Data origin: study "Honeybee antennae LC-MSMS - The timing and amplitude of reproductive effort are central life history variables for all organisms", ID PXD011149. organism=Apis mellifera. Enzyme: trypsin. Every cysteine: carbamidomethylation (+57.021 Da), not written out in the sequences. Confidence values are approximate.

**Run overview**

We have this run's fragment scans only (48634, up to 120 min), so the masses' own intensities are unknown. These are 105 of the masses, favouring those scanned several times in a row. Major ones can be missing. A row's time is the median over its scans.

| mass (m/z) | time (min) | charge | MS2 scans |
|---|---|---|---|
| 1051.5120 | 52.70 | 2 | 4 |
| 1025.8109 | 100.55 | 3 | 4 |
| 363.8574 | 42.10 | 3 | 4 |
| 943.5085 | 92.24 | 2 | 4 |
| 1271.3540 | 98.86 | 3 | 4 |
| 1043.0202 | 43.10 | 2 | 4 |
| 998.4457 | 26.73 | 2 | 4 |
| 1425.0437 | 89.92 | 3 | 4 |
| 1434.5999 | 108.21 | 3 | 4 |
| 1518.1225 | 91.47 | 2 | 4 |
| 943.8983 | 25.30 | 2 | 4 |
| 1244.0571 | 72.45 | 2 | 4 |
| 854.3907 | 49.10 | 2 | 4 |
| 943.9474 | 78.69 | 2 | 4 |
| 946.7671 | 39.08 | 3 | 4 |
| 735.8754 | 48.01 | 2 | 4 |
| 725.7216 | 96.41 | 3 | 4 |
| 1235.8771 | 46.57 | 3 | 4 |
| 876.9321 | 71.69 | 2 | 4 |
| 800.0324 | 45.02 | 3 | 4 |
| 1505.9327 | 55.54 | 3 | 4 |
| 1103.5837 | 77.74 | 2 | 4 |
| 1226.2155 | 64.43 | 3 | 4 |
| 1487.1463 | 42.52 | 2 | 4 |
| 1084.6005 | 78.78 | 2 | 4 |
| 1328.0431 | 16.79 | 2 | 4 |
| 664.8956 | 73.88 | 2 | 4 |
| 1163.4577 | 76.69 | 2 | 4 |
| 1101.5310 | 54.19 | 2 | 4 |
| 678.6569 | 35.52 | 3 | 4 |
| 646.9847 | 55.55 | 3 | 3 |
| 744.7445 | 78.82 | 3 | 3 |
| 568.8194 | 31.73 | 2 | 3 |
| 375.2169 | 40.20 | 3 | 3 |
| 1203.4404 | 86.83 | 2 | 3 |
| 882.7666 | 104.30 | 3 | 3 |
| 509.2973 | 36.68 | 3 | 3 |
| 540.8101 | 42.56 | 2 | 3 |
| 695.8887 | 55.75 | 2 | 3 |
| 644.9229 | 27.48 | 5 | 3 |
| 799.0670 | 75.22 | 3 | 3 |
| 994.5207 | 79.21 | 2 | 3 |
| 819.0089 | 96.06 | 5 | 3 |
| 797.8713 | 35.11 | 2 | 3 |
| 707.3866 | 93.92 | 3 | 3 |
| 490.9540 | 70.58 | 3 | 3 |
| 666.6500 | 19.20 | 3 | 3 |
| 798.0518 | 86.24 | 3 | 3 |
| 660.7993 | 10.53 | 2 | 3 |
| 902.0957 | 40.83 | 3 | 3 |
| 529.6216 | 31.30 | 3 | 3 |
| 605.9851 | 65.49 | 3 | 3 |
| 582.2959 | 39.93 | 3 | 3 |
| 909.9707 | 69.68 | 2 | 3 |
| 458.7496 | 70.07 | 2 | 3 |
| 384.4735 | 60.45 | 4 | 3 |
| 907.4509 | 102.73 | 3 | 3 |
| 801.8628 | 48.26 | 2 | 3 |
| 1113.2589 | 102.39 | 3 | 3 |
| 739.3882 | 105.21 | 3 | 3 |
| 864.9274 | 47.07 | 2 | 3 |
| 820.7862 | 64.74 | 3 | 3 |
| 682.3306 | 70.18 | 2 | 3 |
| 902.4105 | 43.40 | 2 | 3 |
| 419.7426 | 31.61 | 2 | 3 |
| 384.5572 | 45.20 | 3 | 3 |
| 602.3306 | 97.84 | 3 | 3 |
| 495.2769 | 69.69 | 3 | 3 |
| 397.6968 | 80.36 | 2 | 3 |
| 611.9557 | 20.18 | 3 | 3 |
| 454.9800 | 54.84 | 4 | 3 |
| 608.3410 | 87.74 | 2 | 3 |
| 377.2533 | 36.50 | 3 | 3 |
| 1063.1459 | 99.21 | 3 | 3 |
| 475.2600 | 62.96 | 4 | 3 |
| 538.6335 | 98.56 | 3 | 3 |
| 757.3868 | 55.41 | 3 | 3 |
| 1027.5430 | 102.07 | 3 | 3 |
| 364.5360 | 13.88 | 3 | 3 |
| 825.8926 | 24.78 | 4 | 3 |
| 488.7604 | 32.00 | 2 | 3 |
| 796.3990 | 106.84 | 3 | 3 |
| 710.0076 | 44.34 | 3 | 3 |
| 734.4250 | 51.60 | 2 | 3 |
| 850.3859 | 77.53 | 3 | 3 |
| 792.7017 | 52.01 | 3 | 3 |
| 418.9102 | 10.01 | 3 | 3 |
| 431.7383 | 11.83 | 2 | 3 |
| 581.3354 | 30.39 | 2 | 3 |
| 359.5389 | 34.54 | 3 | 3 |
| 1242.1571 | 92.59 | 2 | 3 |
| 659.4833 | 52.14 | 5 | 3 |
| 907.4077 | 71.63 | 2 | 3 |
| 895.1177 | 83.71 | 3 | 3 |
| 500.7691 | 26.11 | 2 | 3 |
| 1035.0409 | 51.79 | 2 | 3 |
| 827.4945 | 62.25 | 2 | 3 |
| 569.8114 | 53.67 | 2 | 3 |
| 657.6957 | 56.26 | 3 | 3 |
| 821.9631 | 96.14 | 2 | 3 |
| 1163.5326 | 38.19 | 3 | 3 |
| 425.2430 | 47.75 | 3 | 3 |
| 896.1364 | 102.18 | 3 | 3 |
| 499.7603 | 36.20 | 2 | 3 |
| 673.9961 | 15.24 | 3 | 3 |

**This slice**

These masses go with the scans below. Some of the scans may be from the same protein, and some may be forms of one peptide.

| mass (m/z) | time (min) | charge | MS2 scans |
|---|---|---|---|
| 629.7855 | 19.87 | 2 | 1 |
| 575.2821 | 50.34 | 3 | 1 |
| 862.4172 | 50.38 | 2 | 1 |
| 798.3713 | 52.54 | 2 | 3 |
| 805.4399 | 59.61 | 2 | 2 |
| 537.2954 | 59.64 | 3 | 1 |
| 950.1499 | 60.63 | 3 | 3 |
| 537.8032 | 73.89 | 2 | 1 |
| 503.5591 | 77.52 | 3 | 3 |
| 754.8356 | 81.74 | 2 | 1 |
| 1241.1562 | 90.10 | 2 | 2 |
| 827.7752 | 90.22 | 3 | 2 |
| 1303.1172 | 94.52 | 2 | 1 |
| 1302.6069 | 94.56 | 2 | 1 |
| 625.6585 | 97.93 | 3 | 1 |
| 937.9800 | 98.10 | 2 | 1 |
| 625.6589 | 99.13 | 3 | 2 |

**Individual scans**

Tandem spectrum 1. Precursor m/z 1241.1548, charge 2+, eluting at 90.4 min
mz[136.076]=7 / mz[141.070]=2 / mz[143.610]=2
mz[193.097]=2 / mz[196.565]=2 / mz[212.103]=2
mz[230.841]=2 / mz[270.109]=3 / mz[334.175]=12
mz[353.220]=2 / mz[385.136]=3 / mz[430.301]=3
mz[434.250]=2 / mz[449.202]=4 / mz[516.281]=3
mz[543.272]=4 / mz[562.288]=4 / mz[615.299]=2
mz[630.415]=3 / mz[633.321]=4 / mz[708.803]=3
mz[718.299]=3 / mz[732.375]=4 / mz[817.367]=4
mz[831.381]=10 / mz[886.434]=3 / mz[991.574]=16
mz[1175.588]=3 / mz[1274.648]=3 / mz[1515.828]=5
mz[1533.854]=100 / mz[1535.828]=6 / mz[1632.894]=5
Shortlist:
1. LGYLDDATVPSGSITPTYSLAVLK - 0.90
Protein: Glucose-6-phosphate 1-dehydrogenase (725325, A0A7M7GSI4)
Peak identities:
m/z 1533.85: y15
m/z 991.57: y9
m/z 334.18: b3
m/z 831.38: b8-H2O
m/z 136.08: imm. Y
m/z 1515.83: y15-H2O
m/z 1632.89: y16
m/z 543.27: internal PSGSIT
m/z 449.20: internal GYLD
m/z 633.32: internal PTYSLA
m/z 562.29: b5
m/z 630.42: y6
m/z 430.30: y4

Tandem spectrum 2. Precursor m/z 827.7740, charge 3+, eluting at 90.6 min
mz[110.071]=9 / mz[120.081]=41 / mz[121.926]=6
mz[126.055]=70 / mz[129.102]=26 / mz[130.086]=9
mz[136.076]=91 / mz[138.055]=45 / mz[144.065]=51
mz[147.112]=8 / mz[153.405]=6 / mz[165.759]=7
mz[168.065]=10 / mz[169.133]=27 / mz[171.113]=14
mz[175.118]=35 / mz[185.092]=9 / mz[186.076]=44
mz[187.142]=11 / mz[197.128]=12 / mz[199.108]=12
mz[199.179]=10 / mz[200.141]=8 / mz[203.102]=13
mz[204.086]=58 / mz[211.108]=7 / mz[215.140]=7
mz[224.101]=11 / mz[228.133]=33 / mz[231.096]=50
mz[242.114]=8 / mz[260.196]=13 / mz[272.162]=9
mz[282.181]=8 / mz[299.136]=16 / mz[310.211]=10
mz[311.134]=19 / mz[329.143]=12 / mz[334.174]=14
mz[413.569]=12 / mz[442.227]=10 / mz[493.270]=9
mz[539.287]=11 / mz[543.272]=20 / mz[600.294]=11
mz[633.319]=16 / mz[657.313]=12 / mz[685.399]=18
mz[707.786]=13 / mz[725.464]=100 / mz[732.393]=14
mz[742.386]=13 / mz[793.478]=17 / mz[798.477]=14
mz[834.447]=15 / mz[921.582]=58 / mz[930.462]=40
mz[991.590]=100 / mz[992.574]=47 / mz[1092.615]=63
Shortlist:
1. LGYLDDATVPSGSITPTYSLAVLK - 0.90
Protein: Glucose-6-phosphate 1-dehydrogenase (725325, A0A7M7GSI4)
Peak identities:
m/z 991.59: y9
m/z 136.08: imm. Y
m/z 1092.62: y10
m/z 930.46: b9-H2O
m/z 129.10: y1-H2O
m/z 543.27: internal PSGSIT
m/z 793.48: y7
m/z 633.32: internal PTYSLA
m/z 334.17: b3
m/z 171.11: b2
m/z 260.20: y2
m/z 329.14: internal PSGS
m/z 224.10: internal PSG-H2O
m/z 442.23: internal PSGSI
m/z 130.09: y1-NH3
m/z 242.11: internal PSG
m/z 147.11: y1

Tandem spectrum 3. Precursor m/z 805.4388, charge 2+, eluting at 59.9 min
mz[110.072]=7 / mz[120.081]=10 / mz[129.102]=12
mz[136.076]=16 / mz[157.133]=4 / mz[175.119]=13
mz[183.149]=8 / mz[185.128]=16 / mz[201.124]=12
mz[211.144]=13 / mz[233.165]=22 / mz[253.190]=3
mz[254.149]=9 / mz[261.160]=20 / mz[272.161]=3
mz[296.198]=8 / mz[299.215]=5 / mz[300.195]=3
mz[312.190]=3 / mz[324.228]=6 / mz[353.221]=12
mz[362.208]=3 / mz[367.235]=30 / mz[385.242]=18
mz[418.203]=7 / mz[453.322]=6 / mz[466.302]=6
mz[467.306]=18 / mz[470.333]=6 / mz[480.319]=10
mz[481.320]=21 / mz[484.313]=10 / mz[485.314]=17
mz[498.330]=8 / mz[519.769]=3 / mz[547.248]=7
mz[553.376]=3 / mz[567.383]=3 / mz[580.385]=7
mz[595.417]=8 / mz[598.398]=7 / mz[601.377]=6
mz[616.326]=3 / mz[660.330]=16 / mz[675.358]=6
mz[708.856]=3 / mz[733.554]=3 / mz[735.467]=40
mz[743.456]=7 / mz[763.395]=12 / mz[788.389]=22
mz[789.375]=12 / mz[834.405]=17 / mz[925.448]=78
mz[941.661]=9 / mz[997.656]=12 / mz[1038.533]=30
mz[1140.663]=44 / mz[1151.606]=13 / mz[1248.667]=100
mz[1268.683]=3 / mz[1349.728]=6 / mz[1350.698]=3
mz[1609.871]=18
Shortlist:
1. IFTPLLHQIENER - 0.99
Protein: Glucose-6-phosphate 1-dehydrogenase (725325, A0A7M7GSI4)
Peak identities:
m/z 1248.67: y10
m/z 925.45: y7
m/z 1038.53: y8
m/z 233.17: a2
m/z 788.39: y6
m/z 261.16: b2
m/z 1609.87: p
m/z 660.33: y5
m/z 1151.61: y9
m/z 175.12: y1
m/z 211.14: internal PL
m/z 120.08: imm. F
m/z 183.15: internal PL-CO
m/z 110.07: imm. H
m/z 547.25: y4
m/z 418.20: y3
m/z 1349.73: y11
m/z 675.36: y11^2
m/z 324.23: internal PLL
m/z 616.33: y10-NH3^2
m/z 312.19: internal TPL
m/z 362.21: b3
m/z 519.77: y8^2

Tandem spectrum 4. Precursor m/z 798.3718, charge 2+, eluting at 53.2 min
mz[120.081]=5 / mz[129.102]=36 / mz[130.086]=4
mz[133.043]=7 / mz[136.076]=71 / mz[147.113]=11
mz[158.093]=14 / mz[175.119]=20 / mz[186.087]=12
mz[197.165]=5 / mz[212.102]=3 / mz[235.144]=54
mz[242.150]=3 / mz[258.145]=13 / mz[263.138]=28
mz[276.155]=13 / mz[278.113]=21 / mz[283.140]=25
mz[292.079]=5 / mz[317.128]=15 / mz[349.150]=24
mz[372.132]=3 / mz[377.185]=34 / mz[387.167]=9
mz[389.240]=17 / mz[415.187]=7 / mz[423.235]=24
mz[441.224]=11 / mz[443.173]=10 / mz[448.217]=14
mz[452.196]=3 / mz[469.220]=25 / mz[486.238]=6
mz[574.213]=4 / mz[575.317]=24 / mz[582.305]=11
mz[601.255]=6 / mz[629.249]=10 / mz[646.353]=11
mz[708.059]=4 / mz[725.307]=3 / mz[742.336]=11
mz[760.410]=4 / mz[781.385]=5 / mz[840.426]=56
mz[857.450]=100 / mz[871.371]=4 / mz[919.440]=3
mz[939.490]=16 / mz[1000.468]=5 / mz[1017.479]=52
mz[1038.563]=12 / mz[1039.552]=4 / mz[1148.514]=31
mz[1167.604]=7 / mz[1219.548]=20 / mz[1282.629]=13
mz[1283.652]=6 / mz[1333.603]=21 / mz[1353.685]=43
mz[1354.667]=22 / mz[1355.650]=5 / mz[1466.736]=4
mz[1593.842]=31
Shortlist:
1. VYNAMCPNAWIEK - 0.99
Protein: Cytochrome c oxidase subunit (100359409, A0A7M6US06)
Peak identities:
m/z 857.45: y7
m/z 136.08: imm. Y
m/z 840.43: y7-NH3
m/z 235.14: a2
m/z 1017.48: y8
m/z 129.10: y1-H2O
m/z 377.19: b3
m/z 1148.51: y9
m/z 263.14: b2
m/z 283.14: internal PNA
m/z 469.22: internal PNAW
m/z 349.15: internal YNA
m/z 575.32: y4
m/z 278.11: internal YN
m/z 1333.60: y11
m/z 1219.55: y10
m/z 389.24: y3
m/z 317.13: internal NAM
m/z 448.22: b4
m/z 158.09: internal NA-CO
m/z 258.15: y2-H2O
m/z 276.16: y2
m/z 186.09: internal NA
m/z 582.31: internal PNAWI
m/z 646.35: y5
m/z 147.11: y1
m/z 443.17: internal CPNA
m/z 133.04: imm. C(cam)
m/z 1000.47: y8-NH3
m/z 292.08: internal MC
m/z 130.09: y1-NH3
m/z 372.13: internal CPN
m/z 212.10: internal PN
Apparently also in the isolation window: KIADEVVPYYLER (2+, m/z 797.93): y1 175.12, y7 939.49, y8 1038.56, y9 1167.60, y10 1282.63

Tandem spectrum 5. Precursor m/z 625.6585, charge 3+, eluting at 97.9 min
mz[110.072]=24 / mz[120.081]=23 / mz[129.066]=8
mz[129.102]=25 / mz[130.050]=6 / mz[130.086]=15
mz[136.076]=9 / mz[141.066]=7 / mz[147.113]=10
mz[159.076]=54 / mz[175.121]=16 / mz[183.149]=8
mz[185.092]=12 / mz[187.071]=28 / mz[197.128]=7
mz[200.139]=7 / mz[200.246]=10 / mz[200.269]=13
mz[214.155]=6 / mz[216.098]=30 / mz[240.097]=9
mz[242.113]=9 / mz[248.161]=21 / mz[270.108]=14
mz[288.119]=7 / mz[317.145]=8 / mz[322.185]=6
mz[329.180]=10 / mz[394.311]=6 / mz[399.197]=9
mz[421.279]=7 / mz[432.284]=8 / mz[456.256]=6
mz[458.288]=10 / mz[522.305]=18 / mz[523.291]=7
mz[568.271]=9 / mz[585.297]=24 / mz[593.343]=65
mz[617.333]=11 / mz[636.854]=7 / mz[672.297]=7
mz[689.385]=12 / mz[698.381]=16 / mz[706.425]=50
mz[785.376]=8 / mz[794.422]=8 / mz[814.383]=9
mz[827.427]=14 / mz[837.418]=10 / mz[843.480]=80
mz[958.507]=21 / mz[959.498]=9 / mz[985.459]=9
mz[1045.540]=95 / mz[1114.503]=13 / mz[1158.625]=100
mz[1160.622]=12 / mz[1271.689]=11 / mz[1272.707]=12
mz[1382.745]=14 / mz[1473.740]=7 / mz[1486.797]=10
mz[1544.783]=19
Shortlist:
1. DATTSQILSDHLASLFR - 0.99
Protein: Glucose-6-phosphate 1-dehydrogenase (725325, A0A7M7GSI4)
Peak identities:
m/z 1158.63: y10
m/z 1045.54: y9
m/z 843.48: y7
m/z 593.34: y5
m/z 159.08: a2
m/z 706.43: y6
m/z 216.10: internal SQ
m/z 187.07: b2
m/z 110.07: imm. H
m/z 120.08: imm. F
m/z 958.51: y8
m/z 522.31: y4
m/z 175.12: y1
m/z 270.11: b3-H2O
m/z 1382.75: y12-NH3
m/z 1486.80: y13
m/z 329.18: internal SQI
m/z 317.15: internal TSQ
m/z 794.42: y14^2
m/z 288.12: b3
m/z 322.19: y2
Apparently also in the isolation window: KAQQELEEAEERADLAEQAITK (4+, m/z 625.82): y1 147.11, b2 200.14, y2 248.16, y4 432.28, b4 456.26, b5 585.30, y6 689.39, b6 698.38, b7 827.43, y14 1544.78

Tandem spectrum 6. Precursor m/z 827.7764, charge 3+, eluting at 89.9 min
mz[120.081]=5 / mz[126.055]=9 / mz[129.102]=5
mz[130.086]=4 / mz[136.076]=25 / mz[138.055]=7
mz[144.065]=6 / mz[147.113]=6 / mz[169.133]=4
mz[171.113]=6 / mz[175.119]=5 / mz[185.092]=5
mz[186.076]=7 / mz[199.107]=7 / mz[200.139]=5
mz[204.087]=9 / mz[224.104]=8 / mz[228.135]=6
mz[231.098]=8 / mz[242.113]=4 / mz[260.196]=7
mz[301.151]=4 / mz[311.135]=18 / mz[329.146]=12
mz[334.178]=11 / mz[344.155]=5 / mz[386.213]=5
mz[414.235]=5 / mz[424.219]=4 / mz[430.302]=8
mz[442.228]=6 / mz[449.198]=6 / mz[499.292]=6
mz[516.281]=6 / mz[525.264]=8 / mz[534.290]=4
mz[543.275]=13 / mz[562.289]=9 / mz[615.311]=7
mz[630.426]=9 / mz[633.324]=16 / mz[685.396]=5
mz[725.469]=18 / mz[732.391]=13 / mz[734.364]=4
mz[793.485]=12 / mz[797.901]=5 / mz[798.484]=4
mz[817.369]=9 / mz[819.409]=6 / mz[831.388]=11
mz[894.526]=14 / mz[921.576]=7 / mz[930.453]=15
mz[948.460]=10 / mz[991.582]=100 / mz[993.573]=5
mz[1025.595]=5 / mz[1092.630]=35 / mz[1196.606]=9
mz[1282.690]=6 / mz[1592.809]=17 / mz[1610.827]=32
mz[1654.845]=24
The same precursor as scan 2. Recurring here: scan 2's b2, b3, y1, y2, y7, y9 and y10.
Shortlist:
1. LGYLDDATVPSGSITPTYSLAVLK - 0.98
Protein: Glucose-6-phosphate 1-dehydrogenase (725325, A0A7M7GSI4)
Peak identities:
m/z 991.58: y9
m/z 1092.63: y10
m/z 136.08: imm. Y
m/z 633.32: internal PTYSLA
m/z 930.45: b9-H2O
m/z 894.53: y8
m/z 543.28: internal PSGSIT
m/z 329.15: internal PSGS
m/z 793.49: y7
m/z 334.18: b3
m/z 831.39: b8-H2O
m/z 948.46: b9
m/z 630.43: y6
m/z 562.29: b5
m/z 430.30: y4
m/z 224.10: internal PSG-H2O
m/z 260.20: y2
m/z 199.11: internal TP
m/z 171.11: b2
m/z 147.11: y1
m/z 442.23: internal PSGSI
m/z 185.09: internal PS
m/z 129.10: y1-H2O
m/z 130.09: y1-NH3
m/z 534.29: a5
m/z 242.11: internal PSG

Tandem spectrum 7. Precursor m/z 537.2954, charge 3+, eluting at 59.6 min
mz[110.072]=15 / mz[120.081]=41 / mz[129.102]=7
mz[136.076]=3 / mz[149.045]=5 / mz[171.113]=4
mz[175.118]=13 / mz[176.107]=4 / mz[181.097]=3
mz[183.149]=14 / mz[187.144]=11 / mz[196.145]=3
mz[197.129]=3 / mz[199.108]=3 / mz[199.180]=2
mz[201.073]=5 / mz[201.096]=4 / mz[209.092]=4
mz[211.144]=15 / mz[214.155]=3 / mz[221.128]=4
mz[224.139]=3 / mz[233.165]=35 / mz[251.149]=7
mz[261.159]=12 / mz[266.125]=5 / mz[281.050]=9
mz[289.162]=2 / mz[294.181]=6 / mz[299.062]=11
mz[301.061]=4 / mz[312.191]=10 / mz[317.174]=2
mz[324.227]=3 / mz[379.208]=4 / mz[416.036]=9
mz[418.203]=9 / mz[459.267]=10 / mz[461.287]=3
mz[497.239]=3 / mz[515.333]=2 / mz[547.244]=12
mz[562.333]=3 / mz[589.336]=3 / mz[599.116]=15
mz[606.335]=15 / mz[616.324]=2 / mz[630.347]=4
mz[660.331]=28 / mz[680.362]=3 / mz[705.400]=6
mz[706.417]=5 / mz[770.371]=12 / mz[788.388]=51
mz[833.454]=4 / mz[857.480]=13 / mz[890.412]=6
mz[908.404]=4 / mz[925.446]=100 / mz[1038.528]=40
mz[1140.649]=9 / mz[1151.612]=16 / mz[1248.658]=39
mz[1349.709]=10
The same neutral mass as scan 3, at another charge and at about the same time. Recurring here: that scan's y4, y5, y6, y7, y8, y9, y10 and y11.
Shortlist:
1. IFTPLLHQIENER - 0.99
Protein: Glucose-6-phosphate 1-dehydrogenase (725325, A0A7M7GSI4)
Peak identities:
m/z 925.45: y7
m/z 788.39: y6
m/z 120.08: imm. F
m/z 1038.53: y8
m/z 1248.66: y10
m/z 233.17: a2
m/z 660.33: y5
m/z 1151.61: y9
m/z 110.07: imm. H
m/z 211.14: internal PL
m/z 183.15: internal PL-CO
m/z 175.12: y1
m/z 547.24: y4
m/z 261.16: b2
m/z 770.37: y6-H2O
m/z 312.19: internal TPL
m/z 1349.71: y11
m/z 418.20: y3
m/z 251.15: internal LH
m/z 294.18: internal TPL-H2O
m/z 266.13: internal HQ
m/z 379.21: internal LHQ
m/z 171.11: internal TP-CO
m/z 324.23: internal PLL
m/z 181.10: internal TP-H2O
m/z 461.29: internal PLLH
m/z 199.11: internal TP
m/z 616.32: y10-NH3^2

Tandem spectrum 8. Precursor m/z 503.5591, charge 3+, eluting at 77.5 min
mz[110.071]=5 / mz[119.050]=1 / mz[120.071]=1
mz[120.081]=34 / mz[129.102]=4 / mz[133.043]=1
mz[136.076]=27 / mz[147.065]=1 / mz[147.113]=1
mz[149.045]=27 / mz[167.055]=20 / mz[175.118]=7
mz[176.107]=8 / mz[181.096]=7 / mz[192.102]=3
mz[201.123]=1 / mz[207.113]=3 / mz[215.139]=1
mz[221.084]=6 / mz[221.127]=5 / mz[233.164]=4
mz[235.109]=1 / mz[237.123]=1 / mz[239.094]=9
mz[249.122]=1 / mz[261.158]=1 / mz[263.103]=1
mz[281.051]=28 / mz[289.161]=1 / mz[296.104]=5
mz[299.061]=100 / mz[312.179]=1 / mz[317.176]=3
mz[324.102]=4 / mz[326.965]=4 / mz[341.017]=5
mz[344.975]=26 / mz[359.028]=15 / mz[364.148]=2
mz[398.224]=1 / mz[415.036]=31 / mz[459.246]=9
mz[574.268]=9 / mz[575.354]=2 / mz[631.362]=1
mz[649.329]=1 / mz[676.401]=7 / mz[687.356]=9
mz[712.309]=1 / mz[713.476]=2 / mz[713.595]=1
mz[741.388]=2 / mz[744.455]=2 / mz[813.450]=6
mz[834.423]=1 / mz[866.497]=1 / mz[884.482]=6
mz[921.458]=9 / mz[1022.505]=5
Shortlist:
1. YCYTSFLDFHR - 0.99
Protein: Cytochrome c oxidase subunit (100359409, A0A7M6US06)
Peak identities:
m/z 120.08: imm. F
m/z 136.08: imm. Y
m/z 574.27: y4
m/z 921.46: y7
m/z 459.25: y3
m/z 687.36: y5
m/z 175.12: y1
m/z 296.10: a2
m/z 1022.51: y8
m/z 110.07: imm. H
m/z 324.10: b2
m/z 834.42: y6
m/z 312.18: y2
m/z 133.04: imm. C(cam)

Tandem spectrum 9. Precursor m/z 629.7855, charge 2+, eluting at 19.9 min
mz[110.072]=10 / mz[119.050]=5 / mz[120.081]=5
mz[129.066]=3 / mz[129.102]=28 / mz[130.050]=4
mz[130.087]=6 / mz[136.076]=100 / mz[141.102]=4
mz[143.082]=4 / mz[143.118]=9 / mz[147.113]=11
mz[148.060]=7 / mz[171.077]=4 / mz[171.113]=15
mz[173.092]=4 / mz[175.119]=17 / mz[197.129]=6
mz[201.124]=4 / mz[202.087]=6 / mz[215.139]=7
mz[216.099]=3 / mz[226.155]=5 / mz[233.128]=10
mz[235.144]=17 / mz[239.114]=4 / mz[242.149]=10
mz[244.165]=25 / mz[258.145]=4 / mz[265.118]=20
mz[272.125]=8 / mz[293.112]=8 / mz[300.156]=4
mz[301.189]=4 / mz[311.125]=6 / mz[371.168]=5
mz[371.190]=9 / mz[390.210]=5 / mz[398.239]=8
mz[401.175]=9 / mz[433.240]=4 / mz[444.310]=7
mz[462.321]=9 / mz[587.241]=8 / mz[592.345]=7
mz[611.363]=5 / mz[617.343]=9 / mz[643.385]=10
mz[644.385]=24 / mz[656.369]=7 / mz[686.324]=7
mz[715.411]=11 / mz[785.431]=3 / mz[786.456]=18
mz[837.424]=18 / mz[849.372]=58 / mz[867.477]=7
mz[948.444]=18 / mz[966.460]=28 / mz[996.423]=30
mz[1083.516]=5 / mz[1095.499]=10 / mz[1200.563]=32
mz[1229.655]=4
Shortlist:
1. YEEGYNITNR - 0.90
Protein: Glucose-6-phosphate 1-dehydrogenase (725325, A0A7M7GSI4)
Peak identities:
m/z 136.08: imm. Y
m/z 966.46: y8
m/z 265.12: a2
m/z 837.42: y7
m/z 948.44: y8-H2O
m/z 175.12: y1
m/z 1095.50: y9
m/z 617.34: y5
m/z 293.11: b2
m/z 390.21: y3

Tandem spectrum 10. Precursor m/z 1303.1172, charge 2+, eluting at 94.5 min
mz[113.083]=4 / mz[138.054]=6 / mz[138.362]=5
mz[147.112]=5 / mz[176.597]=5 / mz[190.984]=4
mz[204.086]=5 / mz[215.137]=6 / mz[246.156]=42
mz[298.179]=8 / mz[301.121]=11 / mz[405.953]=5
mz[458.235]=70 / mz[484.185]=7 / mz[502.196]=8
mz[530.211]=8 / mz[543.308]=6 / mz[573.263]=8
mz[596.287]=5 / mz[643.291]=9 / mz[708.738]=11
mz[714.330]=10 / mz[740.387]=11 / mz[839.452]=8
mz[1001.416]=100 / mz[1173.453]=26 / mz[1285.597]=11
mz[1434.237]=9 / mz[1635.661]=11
Shortlist:
1. TLTLDDVVLGQYIGDPESDDPDAR picked at isotope +1 - 0.70
2. TLTLDDVVLGQ[Deamidated]YIGDPESDDPDAR - 0.20
Deamidation and a 13C precursor both add about 1 Da.
Protein: Glucose-6-phosphate 1-dehydrogenase (725325, A0A7M7GSI4)
Peak identities (first sequence):
m/z 1001.42: y9
m/z 458.24: y4
m/z 246.16: y2
m/z 1173.45: y11
m/z 740.39: b7-H2O
m/z 839.45: b8-H2O
m/z 573.26: y5
m/z 298.18: b3-H2O
m/z 215.14: b2

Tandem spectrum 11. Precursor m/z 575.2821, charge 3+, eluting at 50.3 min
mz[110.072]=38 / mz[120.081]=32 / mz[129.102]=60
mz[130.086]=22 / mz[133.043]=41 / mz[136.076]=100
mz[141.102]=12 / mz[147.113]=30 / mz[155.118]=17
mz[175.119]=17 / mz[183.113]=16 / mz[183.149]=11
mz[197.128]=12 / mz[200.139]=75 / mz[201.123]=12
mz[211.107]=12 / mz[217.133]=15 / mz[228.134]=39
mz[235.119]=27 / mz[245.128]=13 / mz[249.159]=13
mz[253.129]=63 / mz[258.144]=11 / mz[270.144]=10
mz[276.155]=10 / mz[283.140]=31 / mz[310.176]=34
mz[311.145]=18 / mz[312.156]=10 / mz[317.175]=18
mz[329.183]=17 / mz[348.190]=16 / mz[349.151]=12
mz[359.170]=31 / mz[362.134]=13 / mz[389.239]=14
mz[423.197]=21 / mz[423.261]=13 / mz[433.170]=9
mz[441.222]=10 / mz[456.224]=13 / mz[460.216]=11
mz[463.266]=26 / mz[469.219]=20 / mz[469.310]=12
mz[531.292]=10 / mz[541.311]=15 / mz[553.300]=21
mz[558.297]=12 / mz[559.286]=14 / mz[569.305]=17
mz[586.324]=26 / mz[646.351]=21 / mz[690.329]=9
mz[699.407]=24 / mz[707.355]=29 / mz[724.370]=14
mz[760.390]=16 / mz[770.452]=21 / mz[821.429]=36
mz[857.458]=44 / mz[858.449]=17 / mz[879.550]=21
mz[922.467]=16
Against scan 4, this peptide measures about 128.10 Da heavier. The peaks in common include that scan's y1, y2, y3, y5 and y7.
Shortlist:
1. KVYNAMCPNAWIEK - 0.99
Protein: Cytochrome c oxidase subunit (100359409, A0A7M6US06)
Peak identities:
m/z 136.08: imm. Y
m/z 129.10: y1-H2O
m/z 857.46: y7
m/z 133.04: imm. C(cam)
m/z 283.14: internal PNA
m/z 147.11: y1
m/z 707.36: b6
m/z 130.09: y1-NH3
m/z 646.35: y5
m/z 469.22: internal PNAW
m/z 760.39: y6
m/z 559.29: b5-NH3
m/z 389.24: y3
m/z 558.30: b5-H2O
m/z 349.15: internal YNA
m/z 258.14: y2-H2O
m/z 276.16: y2
m/z 690.33: b6-NH3

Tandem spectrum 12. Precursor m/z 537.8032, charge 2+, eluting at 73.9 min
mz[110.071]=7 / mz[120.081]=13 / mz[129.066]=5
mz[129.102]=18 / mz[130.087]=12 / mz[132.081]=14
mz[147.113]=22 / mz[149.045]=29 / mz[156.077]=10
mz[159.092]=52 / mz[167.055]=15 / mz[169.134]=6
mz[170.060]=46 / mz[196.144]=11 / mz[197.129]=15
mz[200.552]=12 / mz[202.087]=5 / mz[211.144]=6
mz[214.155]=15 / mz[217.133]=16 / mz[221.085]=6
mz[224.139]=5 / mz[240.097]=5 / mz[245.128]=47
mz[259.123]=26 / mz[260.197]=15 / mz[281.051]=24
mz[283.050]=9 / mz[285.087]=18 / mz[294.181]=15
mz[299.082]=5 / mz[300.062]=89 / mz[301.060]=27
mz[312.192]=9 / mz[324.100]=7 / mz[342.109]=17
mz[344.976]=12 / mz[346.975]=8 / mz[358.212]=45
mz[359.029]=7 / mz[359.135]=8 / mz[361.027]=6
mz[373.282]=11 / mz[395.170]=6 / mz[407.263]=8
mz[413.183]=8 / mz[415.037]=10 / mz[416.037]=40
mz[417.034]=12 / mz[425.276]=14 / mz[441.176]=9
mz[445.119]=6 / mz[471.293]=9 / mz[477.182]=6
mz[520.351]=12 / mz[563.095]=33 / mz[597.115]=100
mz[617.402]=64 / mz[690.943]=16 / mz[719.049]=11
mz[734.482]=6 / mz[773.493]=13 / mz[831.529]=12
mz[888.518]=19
Shortlist:
1. WDGVPFILK - 0.99
Protein: Glucose-6-phosphate 1-dehydrogenase (725325, A0A7M7GSI4)
Peak identities:
m/z 617.40: y5
m/z 159.09: imm. W
m/z 358.21: internal PFI
m/z 147.11: y1
m/z 888.52: y8
m/z 129.10: y1-H2O
m/z 260.20: y2
m/z 773.49: y7
m/z 120.08: imm. F
m/z 130.09: y1-NH3
m/z 520.35: y4
m/z 373.28: y3
m/z 471.29: internal PFIL
m/z 359.14: b3

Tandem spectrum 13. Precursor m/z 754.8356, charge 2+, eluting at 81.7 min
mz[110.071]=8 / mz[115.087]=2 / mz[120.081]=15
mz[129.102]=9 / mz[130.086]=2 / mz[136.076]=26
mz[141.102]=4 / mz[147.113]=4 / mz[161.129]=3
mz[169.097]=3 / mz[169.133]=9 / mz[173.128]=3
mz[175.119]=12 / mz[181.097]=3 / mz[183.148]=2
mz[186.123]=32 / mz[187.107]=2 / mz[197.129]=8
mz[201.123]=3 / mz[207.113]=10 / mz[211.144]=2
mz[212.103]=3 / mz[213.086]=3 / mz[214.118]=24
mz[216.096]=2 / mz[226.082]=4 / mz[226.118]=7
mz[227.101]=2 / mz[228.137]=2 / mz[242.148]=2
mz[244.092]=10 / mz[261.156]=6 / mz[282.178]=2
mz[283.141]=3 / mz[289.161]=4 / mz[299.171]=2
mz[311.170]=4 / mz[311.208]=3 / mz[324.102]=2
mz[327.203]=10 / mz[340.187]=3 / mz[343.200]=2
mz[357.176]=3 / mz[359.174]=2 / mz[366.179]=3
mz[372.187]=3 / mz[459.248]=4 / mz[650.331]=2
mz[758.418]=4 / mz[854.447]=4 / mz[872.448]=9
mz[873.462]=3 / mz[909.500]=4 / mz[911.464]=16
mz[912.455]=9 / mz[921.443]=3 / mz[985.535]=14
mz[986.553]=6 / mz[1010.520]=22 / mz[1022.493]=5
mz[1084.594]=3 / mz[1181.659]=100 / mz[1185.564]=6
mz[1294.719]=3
The same neutral mass as scan 8, in a different charge state, but 4 min later. The peaks in common include that scan's b2, y1, y3, y7 and y8.
Shortlist:
1. YCYTSFLDFHR - 0.99
Protein: Cytochrome c oxidase subunit (100359409, A0A7M6US06)
Peak identities:
m/z 136.08: imm. Y
m/z 120.08: imm. F
m/z 175.12: y1
m/z 110.07: imm. H
m/z 1185.56: y9
m/z 1022.49: y8
m/z 459.25: y3
m/z 921.44: y7
m/z 324.10: b2
Apparently also in the isolation window: NVLPVLNNLLENR (2+, m/z 754.43): b2 214.12, y2 289.16, b3 327.20, y6 758.42, y8 985.54, y10 1181.66

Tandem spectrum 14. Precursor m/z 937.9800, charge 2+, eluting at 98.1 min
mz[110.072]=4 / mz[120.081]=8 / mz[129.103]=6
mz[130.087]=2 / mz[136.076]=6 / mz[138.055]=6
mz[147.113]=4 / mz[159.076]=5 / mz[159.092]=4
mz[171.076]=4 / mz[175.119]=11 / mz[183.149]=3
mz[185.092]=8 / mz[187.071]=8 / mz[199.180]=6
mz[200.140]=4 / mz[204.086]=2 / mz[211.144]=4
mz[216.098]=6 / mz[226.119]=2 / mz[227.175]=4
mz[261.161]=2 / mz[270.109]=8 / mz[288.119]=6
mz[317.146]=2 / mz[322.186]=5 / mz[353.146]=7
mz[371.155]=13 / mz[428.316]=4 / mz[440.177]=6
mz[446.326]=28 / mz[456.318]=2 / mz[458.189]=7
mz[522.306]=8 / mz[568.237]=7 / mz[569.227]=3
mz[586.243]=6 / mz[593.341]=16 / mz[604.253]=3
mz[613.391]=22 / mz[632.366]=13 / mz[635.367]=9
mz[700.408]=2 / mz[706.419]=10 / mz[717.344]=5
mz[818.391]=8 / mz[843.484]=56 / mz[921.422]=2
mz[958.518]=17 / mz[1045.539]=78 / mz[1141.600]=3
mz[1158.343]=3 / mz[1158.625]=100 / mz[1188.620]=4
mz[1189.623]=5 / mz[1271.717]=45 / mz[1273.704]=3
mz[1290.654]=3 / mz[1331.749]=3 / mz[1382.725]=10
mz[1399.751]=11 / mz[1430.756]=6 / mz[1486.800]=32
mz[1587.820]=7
The same neutral mass as scan 5, at another charge and at about the same time. The peaks in common include that scan's y4, y5, y6, y7, y8, y9, y10 and y13.
Shortlist:
1. DATTSQILSDHLASLFR - 0.99
Protein: Glucose-6-phosphate 1-dehydrogenase (725325, A0A7M7GSI4)
Peak identities:
m/z 1158.63: y10
m/z 1045.54: y9
m/z 843.48: y7
m/z 1271.72: y11
m/z 1486.80: y13
m/z 958.52: y8
m/z 593.34: y5
m/z 371.16: b4-H2O
m/z 1399.75: y12
m/z 175.12: y1
m/z 706.42: y6
m/z 1382.73: y12-NH3
m/z 120.08: imm. F
m/z 522.31: y4
m/z 270.11: b3-H2O
m/z 187.07: b2
m/z 458.19: b5-H2O
m/z 1587.82: y14
m/z 288.12: b3
m/z 586.24: b6-H2O
m/z 216.10: internal SQ
m/z 199.18: internal IL-CO
m/z 717.34: b7
m/z 322.19: y2
m/z 159.08: a2
m/z 110.07: imm. H
m/z 227.18: internal IL
m/z 604.25: b6
m/z 1141.60: y10-NH3
m/z 317.15: internal TSQ
m/z 261.16: internal LF

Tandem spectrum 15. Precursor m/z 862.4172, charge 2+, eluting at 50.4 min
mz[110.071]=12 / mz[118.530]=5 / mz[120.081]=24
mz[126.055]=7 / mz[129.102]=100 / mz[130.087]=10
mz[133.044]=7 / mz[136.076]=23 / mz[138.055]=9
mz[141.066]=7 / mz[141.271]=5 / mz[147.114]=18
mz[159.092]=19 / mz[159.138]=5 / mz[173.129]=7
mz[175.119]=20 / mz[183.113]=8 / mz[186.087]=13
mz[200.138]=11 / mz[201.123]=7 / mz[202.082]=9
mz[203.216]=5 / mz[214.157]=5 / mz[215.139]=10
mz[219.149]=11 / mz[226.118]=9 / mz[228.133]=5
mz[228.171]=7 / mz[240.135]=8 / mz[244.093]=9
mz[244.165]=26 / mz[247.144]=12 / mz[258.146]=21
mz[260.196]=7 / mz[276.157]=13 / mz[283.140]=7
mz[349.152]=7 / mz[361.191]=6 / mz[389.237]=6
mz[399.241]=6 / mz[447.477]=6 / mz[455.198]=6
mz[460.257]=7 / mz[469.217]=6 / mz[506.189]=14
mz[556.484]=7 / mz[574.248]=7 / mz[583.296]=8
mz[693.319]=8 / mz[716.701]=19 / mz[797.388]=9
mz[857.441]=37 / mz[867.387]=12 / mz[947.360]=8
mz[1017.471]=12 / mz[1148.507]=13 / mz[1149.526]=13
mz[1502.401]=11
The same neutral mass as scan 11, in a different charge state and at about the same time. Shared peaks include scan 11's y1, y2, y3 and y7.
Shortlist:
1. KVYNAMCPNAWIEK - 0.99
Protein: Cytochrome c oxidase subunit (100359409, A0A7M6US06)
Peak identities:
m/z 129.10: y1-H2O
m/z 857.44: y7
m/z 136.08: imm. Y
m/z 258.15: y2-H2O
m/z 159.09: imm. W
m/z 147.11: y1
m/z 276.16: y2
m/z 1149.53: b10
m/z 1148.51: y9
m/z 1017.47: y8
m/z 867.39: b7
m/z 130.09: y1-NH3
m/z 228.17: b2
m/z 349.15: internal YNA
m/z 283.14: internal PNA
m/z 133.04: imm. C(cam)
m/z 469.22: internal PNAW
m/z 389.24: y3

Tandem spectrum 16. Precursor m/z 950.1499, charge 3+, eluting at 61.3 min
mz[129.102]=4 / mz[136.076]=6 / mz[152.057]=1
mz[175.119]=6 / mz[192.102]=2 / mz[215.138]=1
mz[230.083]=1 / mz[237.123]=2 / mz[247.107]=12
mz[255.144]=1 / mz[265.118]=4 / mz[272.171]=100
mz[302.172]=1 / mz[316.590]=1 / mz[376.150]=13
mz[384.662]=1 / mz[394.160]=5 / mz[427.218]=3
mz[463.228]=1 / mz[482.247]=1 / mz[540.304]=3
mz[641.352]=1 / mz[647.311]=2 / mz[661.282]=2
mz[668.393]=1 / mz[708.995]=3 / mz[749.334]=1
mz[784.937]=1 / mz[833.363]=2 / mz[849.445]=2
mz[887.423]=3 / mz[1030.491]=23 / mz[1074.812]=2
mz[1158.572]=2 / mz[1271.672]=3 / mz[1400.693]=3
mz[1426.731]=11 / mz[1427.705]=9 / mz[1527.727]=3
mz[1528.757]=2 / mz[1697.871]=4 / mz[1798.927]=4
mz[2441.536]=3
Shortlist:
1. YTELGNATSITPSIELKPNTAPYDPR - 0.90
Protein: Cytochrome c oxidase subunit (100359409, A0A7M6US06)
Peak identities:
m/z 272.17: y2
m/z 1030.49: y9
m/z 376.15: b3-H2O
m/z 247.11: b2-H2O
m/z 136.08: imm. Y
m/z 175.12: y1
m/z 394.16: b3
m/z 265.12: b2
m/z 1798.93: y16
m/z 1697.87: y15
m/z 1400.69: y12
m/z 427.22: internal PSIE
m/z 1271.67: y11
m/z 540.30: internal PSIEL
m/z 237.12: a2
m/z 1158.57: y10
m/z 661.28: b6-NH3
m/z 849.45: y15^2
m/z 647.31: y5
m/z 833.36: b8-NH3
m/z 749.33: b7
m/z 255.14: y2-NH3
m/z 668.39: internal PSIELK
m/z 215.14: internal IT
m/z 302.17: internal TSI

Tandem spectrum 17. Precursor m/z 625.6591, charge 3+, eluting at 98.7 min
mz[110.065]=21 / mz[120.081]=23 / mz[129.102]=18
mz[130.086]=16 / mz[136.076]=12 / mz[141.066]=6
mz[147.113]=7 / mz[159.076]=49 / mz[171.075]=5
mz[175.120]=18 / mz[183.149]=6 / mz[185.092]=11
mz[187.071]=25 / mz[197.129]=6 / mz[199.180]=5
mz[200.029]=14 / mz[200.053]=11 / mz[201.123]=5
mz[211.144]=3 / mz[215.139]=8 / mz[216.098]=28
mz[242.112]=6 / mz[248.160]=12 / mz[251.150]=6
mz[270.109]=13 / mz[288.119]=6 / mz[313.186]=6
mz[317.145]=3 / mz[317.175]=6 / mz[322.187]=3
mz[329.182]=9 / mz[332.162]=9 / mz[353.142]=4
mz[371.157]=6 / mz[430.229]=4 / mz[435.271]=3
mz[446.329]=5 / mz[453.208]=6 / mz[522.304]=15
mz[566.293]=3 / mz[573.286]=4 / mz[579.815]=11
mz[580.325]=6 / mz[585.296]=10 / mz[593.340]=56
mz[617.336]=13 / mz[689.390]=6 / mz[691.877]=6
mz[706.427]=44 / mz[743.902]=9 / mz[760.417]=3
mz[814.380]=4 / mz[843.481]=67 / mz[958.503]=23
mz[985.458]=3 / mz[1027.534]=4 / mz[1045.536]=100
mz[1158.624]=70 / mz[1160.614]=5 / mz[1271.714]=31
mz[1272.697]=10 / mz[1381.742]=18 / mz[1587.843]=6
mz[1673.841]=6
Same precursor as scan 5. Recurring here: that scan's y2, y4, y5, y6, y7, y8, y9 and y10.
Shortlist:
1. DATTSQILSDHLASLFR - 0.99
Protein: Glucose-6-phosphate 1-dehydrogenase (725325, A0A7M7GSI4)
Peak identities:
m/z 1045.54: y9
m/z 1158.62: y10
m/z 843.48: y7
m/z 593.34: y5
m/z 159.08: a2
m/z 706.43: y6
m/z 1271.71: y11
m/z 216.10: internal SQ
m/z 187.07: b2
m/z 958.50: y8
m/z 120.08: imm. F
m/z 175.12: y1
m/z 1381.74: y12-H2O
m/z 522.30: y4
m/z 270.11: b3-H2O
m/z 579.82: y10^2
m/z 743.90: y13^2
m/z 329.18: internal SQI
m/z 1587.84: y14
m/z 371.16: b4-H2O
m/z 453.21: internal LSDH
m/z 288.12: b3
m/z 691.88: y12-NH3^2
m/z 251.15: internal HL
m/z 689.39: y6-NH3
m/z 201.12: internal LS
m/z 1027.53: y9-H2O
m/z 430.23: internal TSQI
m/z 435.27: y3
m/z 322.19: y2
m/z 317.15: internal TSQ

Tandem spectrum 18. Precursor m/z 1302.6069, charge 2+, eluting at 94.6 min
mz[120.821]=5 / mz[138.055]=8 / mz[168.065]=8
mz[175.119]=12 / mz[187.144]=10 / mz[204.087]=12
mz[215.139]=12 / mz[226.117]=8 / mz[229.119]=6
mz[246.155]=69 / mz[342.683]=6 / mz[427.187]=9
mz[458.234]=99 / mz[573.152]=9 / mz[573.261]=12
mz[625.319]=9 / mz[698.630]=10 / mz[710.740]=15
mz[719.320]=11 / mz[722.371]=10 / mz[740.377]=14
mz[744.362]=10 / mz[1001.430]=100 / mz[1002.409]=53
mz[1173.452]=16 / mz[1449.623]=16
Shortlist:
1. TLTLDDVVLGQYIGDPESDDPDAR - 0.90
Protein: Glucose-6-phosphate 1-dehydrogenase (725325, A0A7M7GSI4)
Peak identities:
m/z 1001.43: y9
m/z 458.23: y4
m/z 246.16: y2
m/z 1173.45: y11
m/z 1449.62: y13
m/z 740.38: b7-H2O
m/z 573.26: y5
m/z 175.12: y1
m/z 215.14: b2
m/z 187.14: a2
m/z 229.12: internal LD

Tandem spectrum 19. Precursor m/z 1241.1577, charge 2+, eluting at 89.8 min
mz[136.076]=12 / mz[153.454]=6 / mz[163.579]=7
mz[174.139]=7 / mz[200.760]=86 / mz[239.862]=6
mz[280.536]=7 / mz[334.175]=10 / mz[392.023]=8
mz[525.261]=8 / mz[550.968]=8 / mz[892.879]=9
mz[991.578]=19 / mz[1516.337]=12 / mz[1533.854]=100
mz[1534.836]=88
Same precursor as scan 1. The peaks in common include that scan's b3, y9 and y15.
Shortlist:
1. LGYLDDATVPSGSITPTYSLAVLK - 0.60
Protein: Glucose-6-phosphate 1-dehydrogenase (725325, A0A7M7GSI4), if the peptide is right
Peak identities:
m/z 1533.85: y15
m/z 991.58: y9
m/z 136.08: imm. Y
m/z 334.18: b3

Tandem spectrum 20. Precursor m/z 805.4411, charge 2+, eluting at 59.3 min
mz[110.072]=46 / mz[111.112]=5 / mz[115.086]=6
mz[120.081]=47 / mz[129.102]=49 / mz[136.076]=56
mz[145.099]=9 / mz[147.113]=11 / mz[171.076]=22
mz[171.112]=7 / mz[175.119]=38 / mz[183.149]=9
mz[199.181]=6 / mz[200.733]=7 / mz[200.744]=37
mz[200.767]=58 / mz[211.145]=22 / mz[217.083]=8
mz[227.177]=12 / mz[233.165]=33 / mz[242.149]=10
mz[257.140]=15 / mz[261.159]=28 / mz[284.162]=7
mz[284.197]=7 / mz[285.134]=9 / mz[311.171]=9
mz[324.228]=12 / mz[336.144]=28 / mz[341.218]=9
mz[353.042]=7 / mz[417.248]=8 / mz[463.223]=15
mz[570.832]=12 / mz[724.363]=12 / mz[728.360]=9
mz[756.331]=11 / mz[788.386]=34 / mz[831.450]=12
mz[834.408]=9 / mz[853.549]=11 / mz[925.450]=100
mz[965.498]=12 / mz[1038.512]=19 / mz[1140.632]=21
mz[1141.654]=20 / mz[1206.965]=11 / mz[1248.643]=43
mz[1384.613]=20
Same neutral mass as scan 7, in a different charge state and at about the same time. Recurring here: that scan's b2, y1, y6, y7 and y8.
Shortlist:
1. IFTPLLHQIENER - 0.90
Protein: Glucose-6-phosphate 1-dehydrogenase (725325, A0A7M7GSI4)
Peak identities:
m/z 925.45: y7
m/z 120.08: imm. F
m/z 110.07: imm. H
m/z 175.12: y1
m/z 788.39: y6
m/z 233.17: a2
m/z 261.16: b2
m/z 1038.51: y8
m/z 463.22: y7^2
m/z 324.23: internal PLL

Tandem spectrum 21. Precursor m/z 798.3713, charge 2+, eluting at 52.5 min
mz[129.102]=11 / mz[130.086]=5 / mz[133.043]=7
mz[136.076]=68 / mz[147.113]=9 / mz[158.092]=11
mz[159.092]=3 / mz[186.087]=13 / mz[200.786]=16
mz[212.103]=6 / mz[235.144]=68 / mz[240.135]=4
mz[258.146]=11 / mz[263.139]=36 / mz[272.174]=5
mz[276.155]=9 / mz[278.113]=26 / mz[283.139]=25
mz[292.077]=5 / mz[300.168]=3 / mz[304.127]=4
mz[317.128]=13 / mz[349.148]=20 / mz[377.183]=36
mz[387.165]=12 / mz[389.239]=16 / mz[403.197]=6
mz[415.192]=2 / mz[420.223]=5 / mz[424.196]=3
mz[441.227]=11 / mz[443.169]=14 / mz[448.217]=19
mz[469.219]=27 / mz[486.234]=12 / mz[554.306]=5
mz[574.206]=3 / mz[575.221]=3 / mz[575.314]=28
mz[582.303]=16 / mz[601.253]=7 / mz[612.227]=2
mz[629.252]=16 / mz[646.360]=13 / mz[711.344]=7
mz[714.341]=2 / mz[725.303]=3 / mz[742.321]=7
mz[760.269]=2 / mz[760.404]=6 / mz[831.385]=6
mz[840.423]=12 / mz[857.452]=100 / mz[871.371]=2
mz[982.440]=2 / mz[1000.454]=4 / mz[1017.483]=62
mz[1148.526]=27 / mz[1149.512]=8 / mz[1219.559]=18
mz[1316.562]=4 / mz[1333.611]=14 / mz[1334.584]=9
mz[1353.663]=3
The same precursor as scan 4. The peaks in common include that scan's y3, y4, y5, y7, y8, y9, y10 and y11.
Shortlist:
1. VYNAMCPNAWIEK - 0.99
Protein: Cytochrome c oxidase subunit (100359409, A0A7M6US06)
Peak identities:
m/z 857.45: y7
m/z 136.08: imm. Y
m/z 235.14: a2
m/z 1017.48: y8
m/z 263.14: b2
m/z 377.18: b3
m/z 575.31: y4
m/z 469.22: internal PNAW
m/z 1148.53: y9
m/z 278.11: internal YN
m/z 283.14: internal PNA
m/z 349.15: internal YNA
m/z 448.22: b4
m/z 1219.56: y10
m/z 582.30: internal PNAWI
m/z 389.24: y3
m/z 443.17: internal CPNA
m/z 1333.61: y11
m/z 646.36: y5
m/z 186.09: internal NA
m/z 317.13: internal NAM
m/z 840.42: y7-NH3
m/z 158.09: internal NA-CO
m/z 129.10: y1-H2O
m/z 258.15: y2-H2O
m/z 276.16: y2
m/z 147.11: y1
m/z 711.34: internal PNAWIE
m/z 133.04: imm. C(cam)
m/z 212.10: internal PN
m/z 760.40: y6
m/z 292.08: internal MC
m/z 420.22: y7-H2O^2
m/z 130.09: y1-NH3
m/z 1000.45: y8-NH3
m/z 1316.56: y11-NH3
m/z 159.09: imm. W

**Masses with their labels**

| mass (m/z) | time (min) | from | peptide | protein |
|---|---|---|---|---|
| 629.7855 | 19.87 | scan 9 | YEEGYNITNR | Glucose-6-phosphate 1-dehydrogenase (A0A7M7GSI4) |
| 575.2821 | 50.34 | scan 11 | KVYNAMCPNAWIEK | Cytochrome c oxidase subunit (A0A7M6US06) |
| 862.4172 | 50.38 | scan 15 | KVYNAMCPNAWIEK | Cytochrome c oxidase subunit (A0A7M6US06) |
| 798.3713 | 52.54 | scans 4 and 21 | VYNAMCPNAWIEK | Cytochrome c oxidase subunit (A0A7M6US06) |
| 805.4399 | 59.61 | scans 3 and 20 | IFTPLLHQIENER | Glucose-6-phosphate 1-dehydrogenase (A0A7M7GSI4) |
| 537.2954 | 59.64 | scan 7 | IFTPLLHQIENER | Glucose-6-phosphate 1-dehydrogenase (A0A7M7GSI4) |
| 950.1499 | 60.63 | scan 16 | YTELGNATSITPSIELKPNTAPYDPR | Cytochrome c oxidase subunit (A0A7M6US06) |
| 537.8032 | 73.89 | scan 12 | WDGVPFILK | Glucose-6-phosphate 1-dehydrogenase (A0A7M7GSI4) |
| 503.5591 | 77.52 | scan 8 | YCYTSFLDFHR | Cytochrome c oxidase subunit (A0A7M6US06) |
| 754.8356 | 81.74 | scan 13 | YCYTSFLDFHR | Cytochrome c oxidase subunit (A0A7M6US06) |
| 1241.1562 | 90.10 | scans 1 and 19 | LGYLDDATVPSGSITPTYSLAVLK | Glucose-6-phosphate 1-dehydrogenase (A0A7M7GSI4) |
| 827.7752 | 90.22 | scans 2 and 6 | LGYLDDATVPSGSITPTYSLAVLK | Glucose-6-phosphate 1-dehydrogenase (A0A7M7GSI4) |
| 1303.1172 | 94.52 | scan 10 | TLTLDDVVLGQYIGDPESDDPDAR picked at isotope +1 (uncertain) | Glucose-6-phosphate 1-dehydrogenase (A0A7M7GSI4) |
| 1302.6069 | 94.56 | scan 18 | TLTLDDVVLGQYIGDPESDDPDAR | Glucose-6-phosphate 1-dehydrogenase (A0A7M7GSI4) |
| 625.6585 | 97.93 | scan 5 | DATTSQILSDHLASLFR | Glucose-6-phosphate 1-dehydrogenase (A0A7M7GSI4) |
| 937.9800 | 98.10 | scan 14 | DATTSQILSDHLASLFR | Glucose-6-phosphate 1-dehydrogenase (A0A7M7GSI4) |
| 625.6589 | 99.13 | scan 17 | DATTSQILSDHLASLFR | Glucose-6-phosphate 1-dehydrogenase (A0A7M7GSI4) |

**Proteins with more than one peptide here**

- Scans 1, 2, 3, 5, 6, 7, 9, 10, 12, 14, 17, 18 and 20: 6 peptides of Glucose-6-phosphate 1-dehydrogenase (725325, A0A7M7GSI4). These scans cover residues 135-144, 184-200, 305-352, 358-366 and 473-485 of its 521 residues. Scan 19 may belong here too.
- Scans 4, 8, 11, 13, 15, 16 and 21: 4 peptides of Cytochrome c oxidase subunit (100359409, A0A7M6US06). These scans cover residues 4-29, 38-48 and 65-78 of its 92 residues.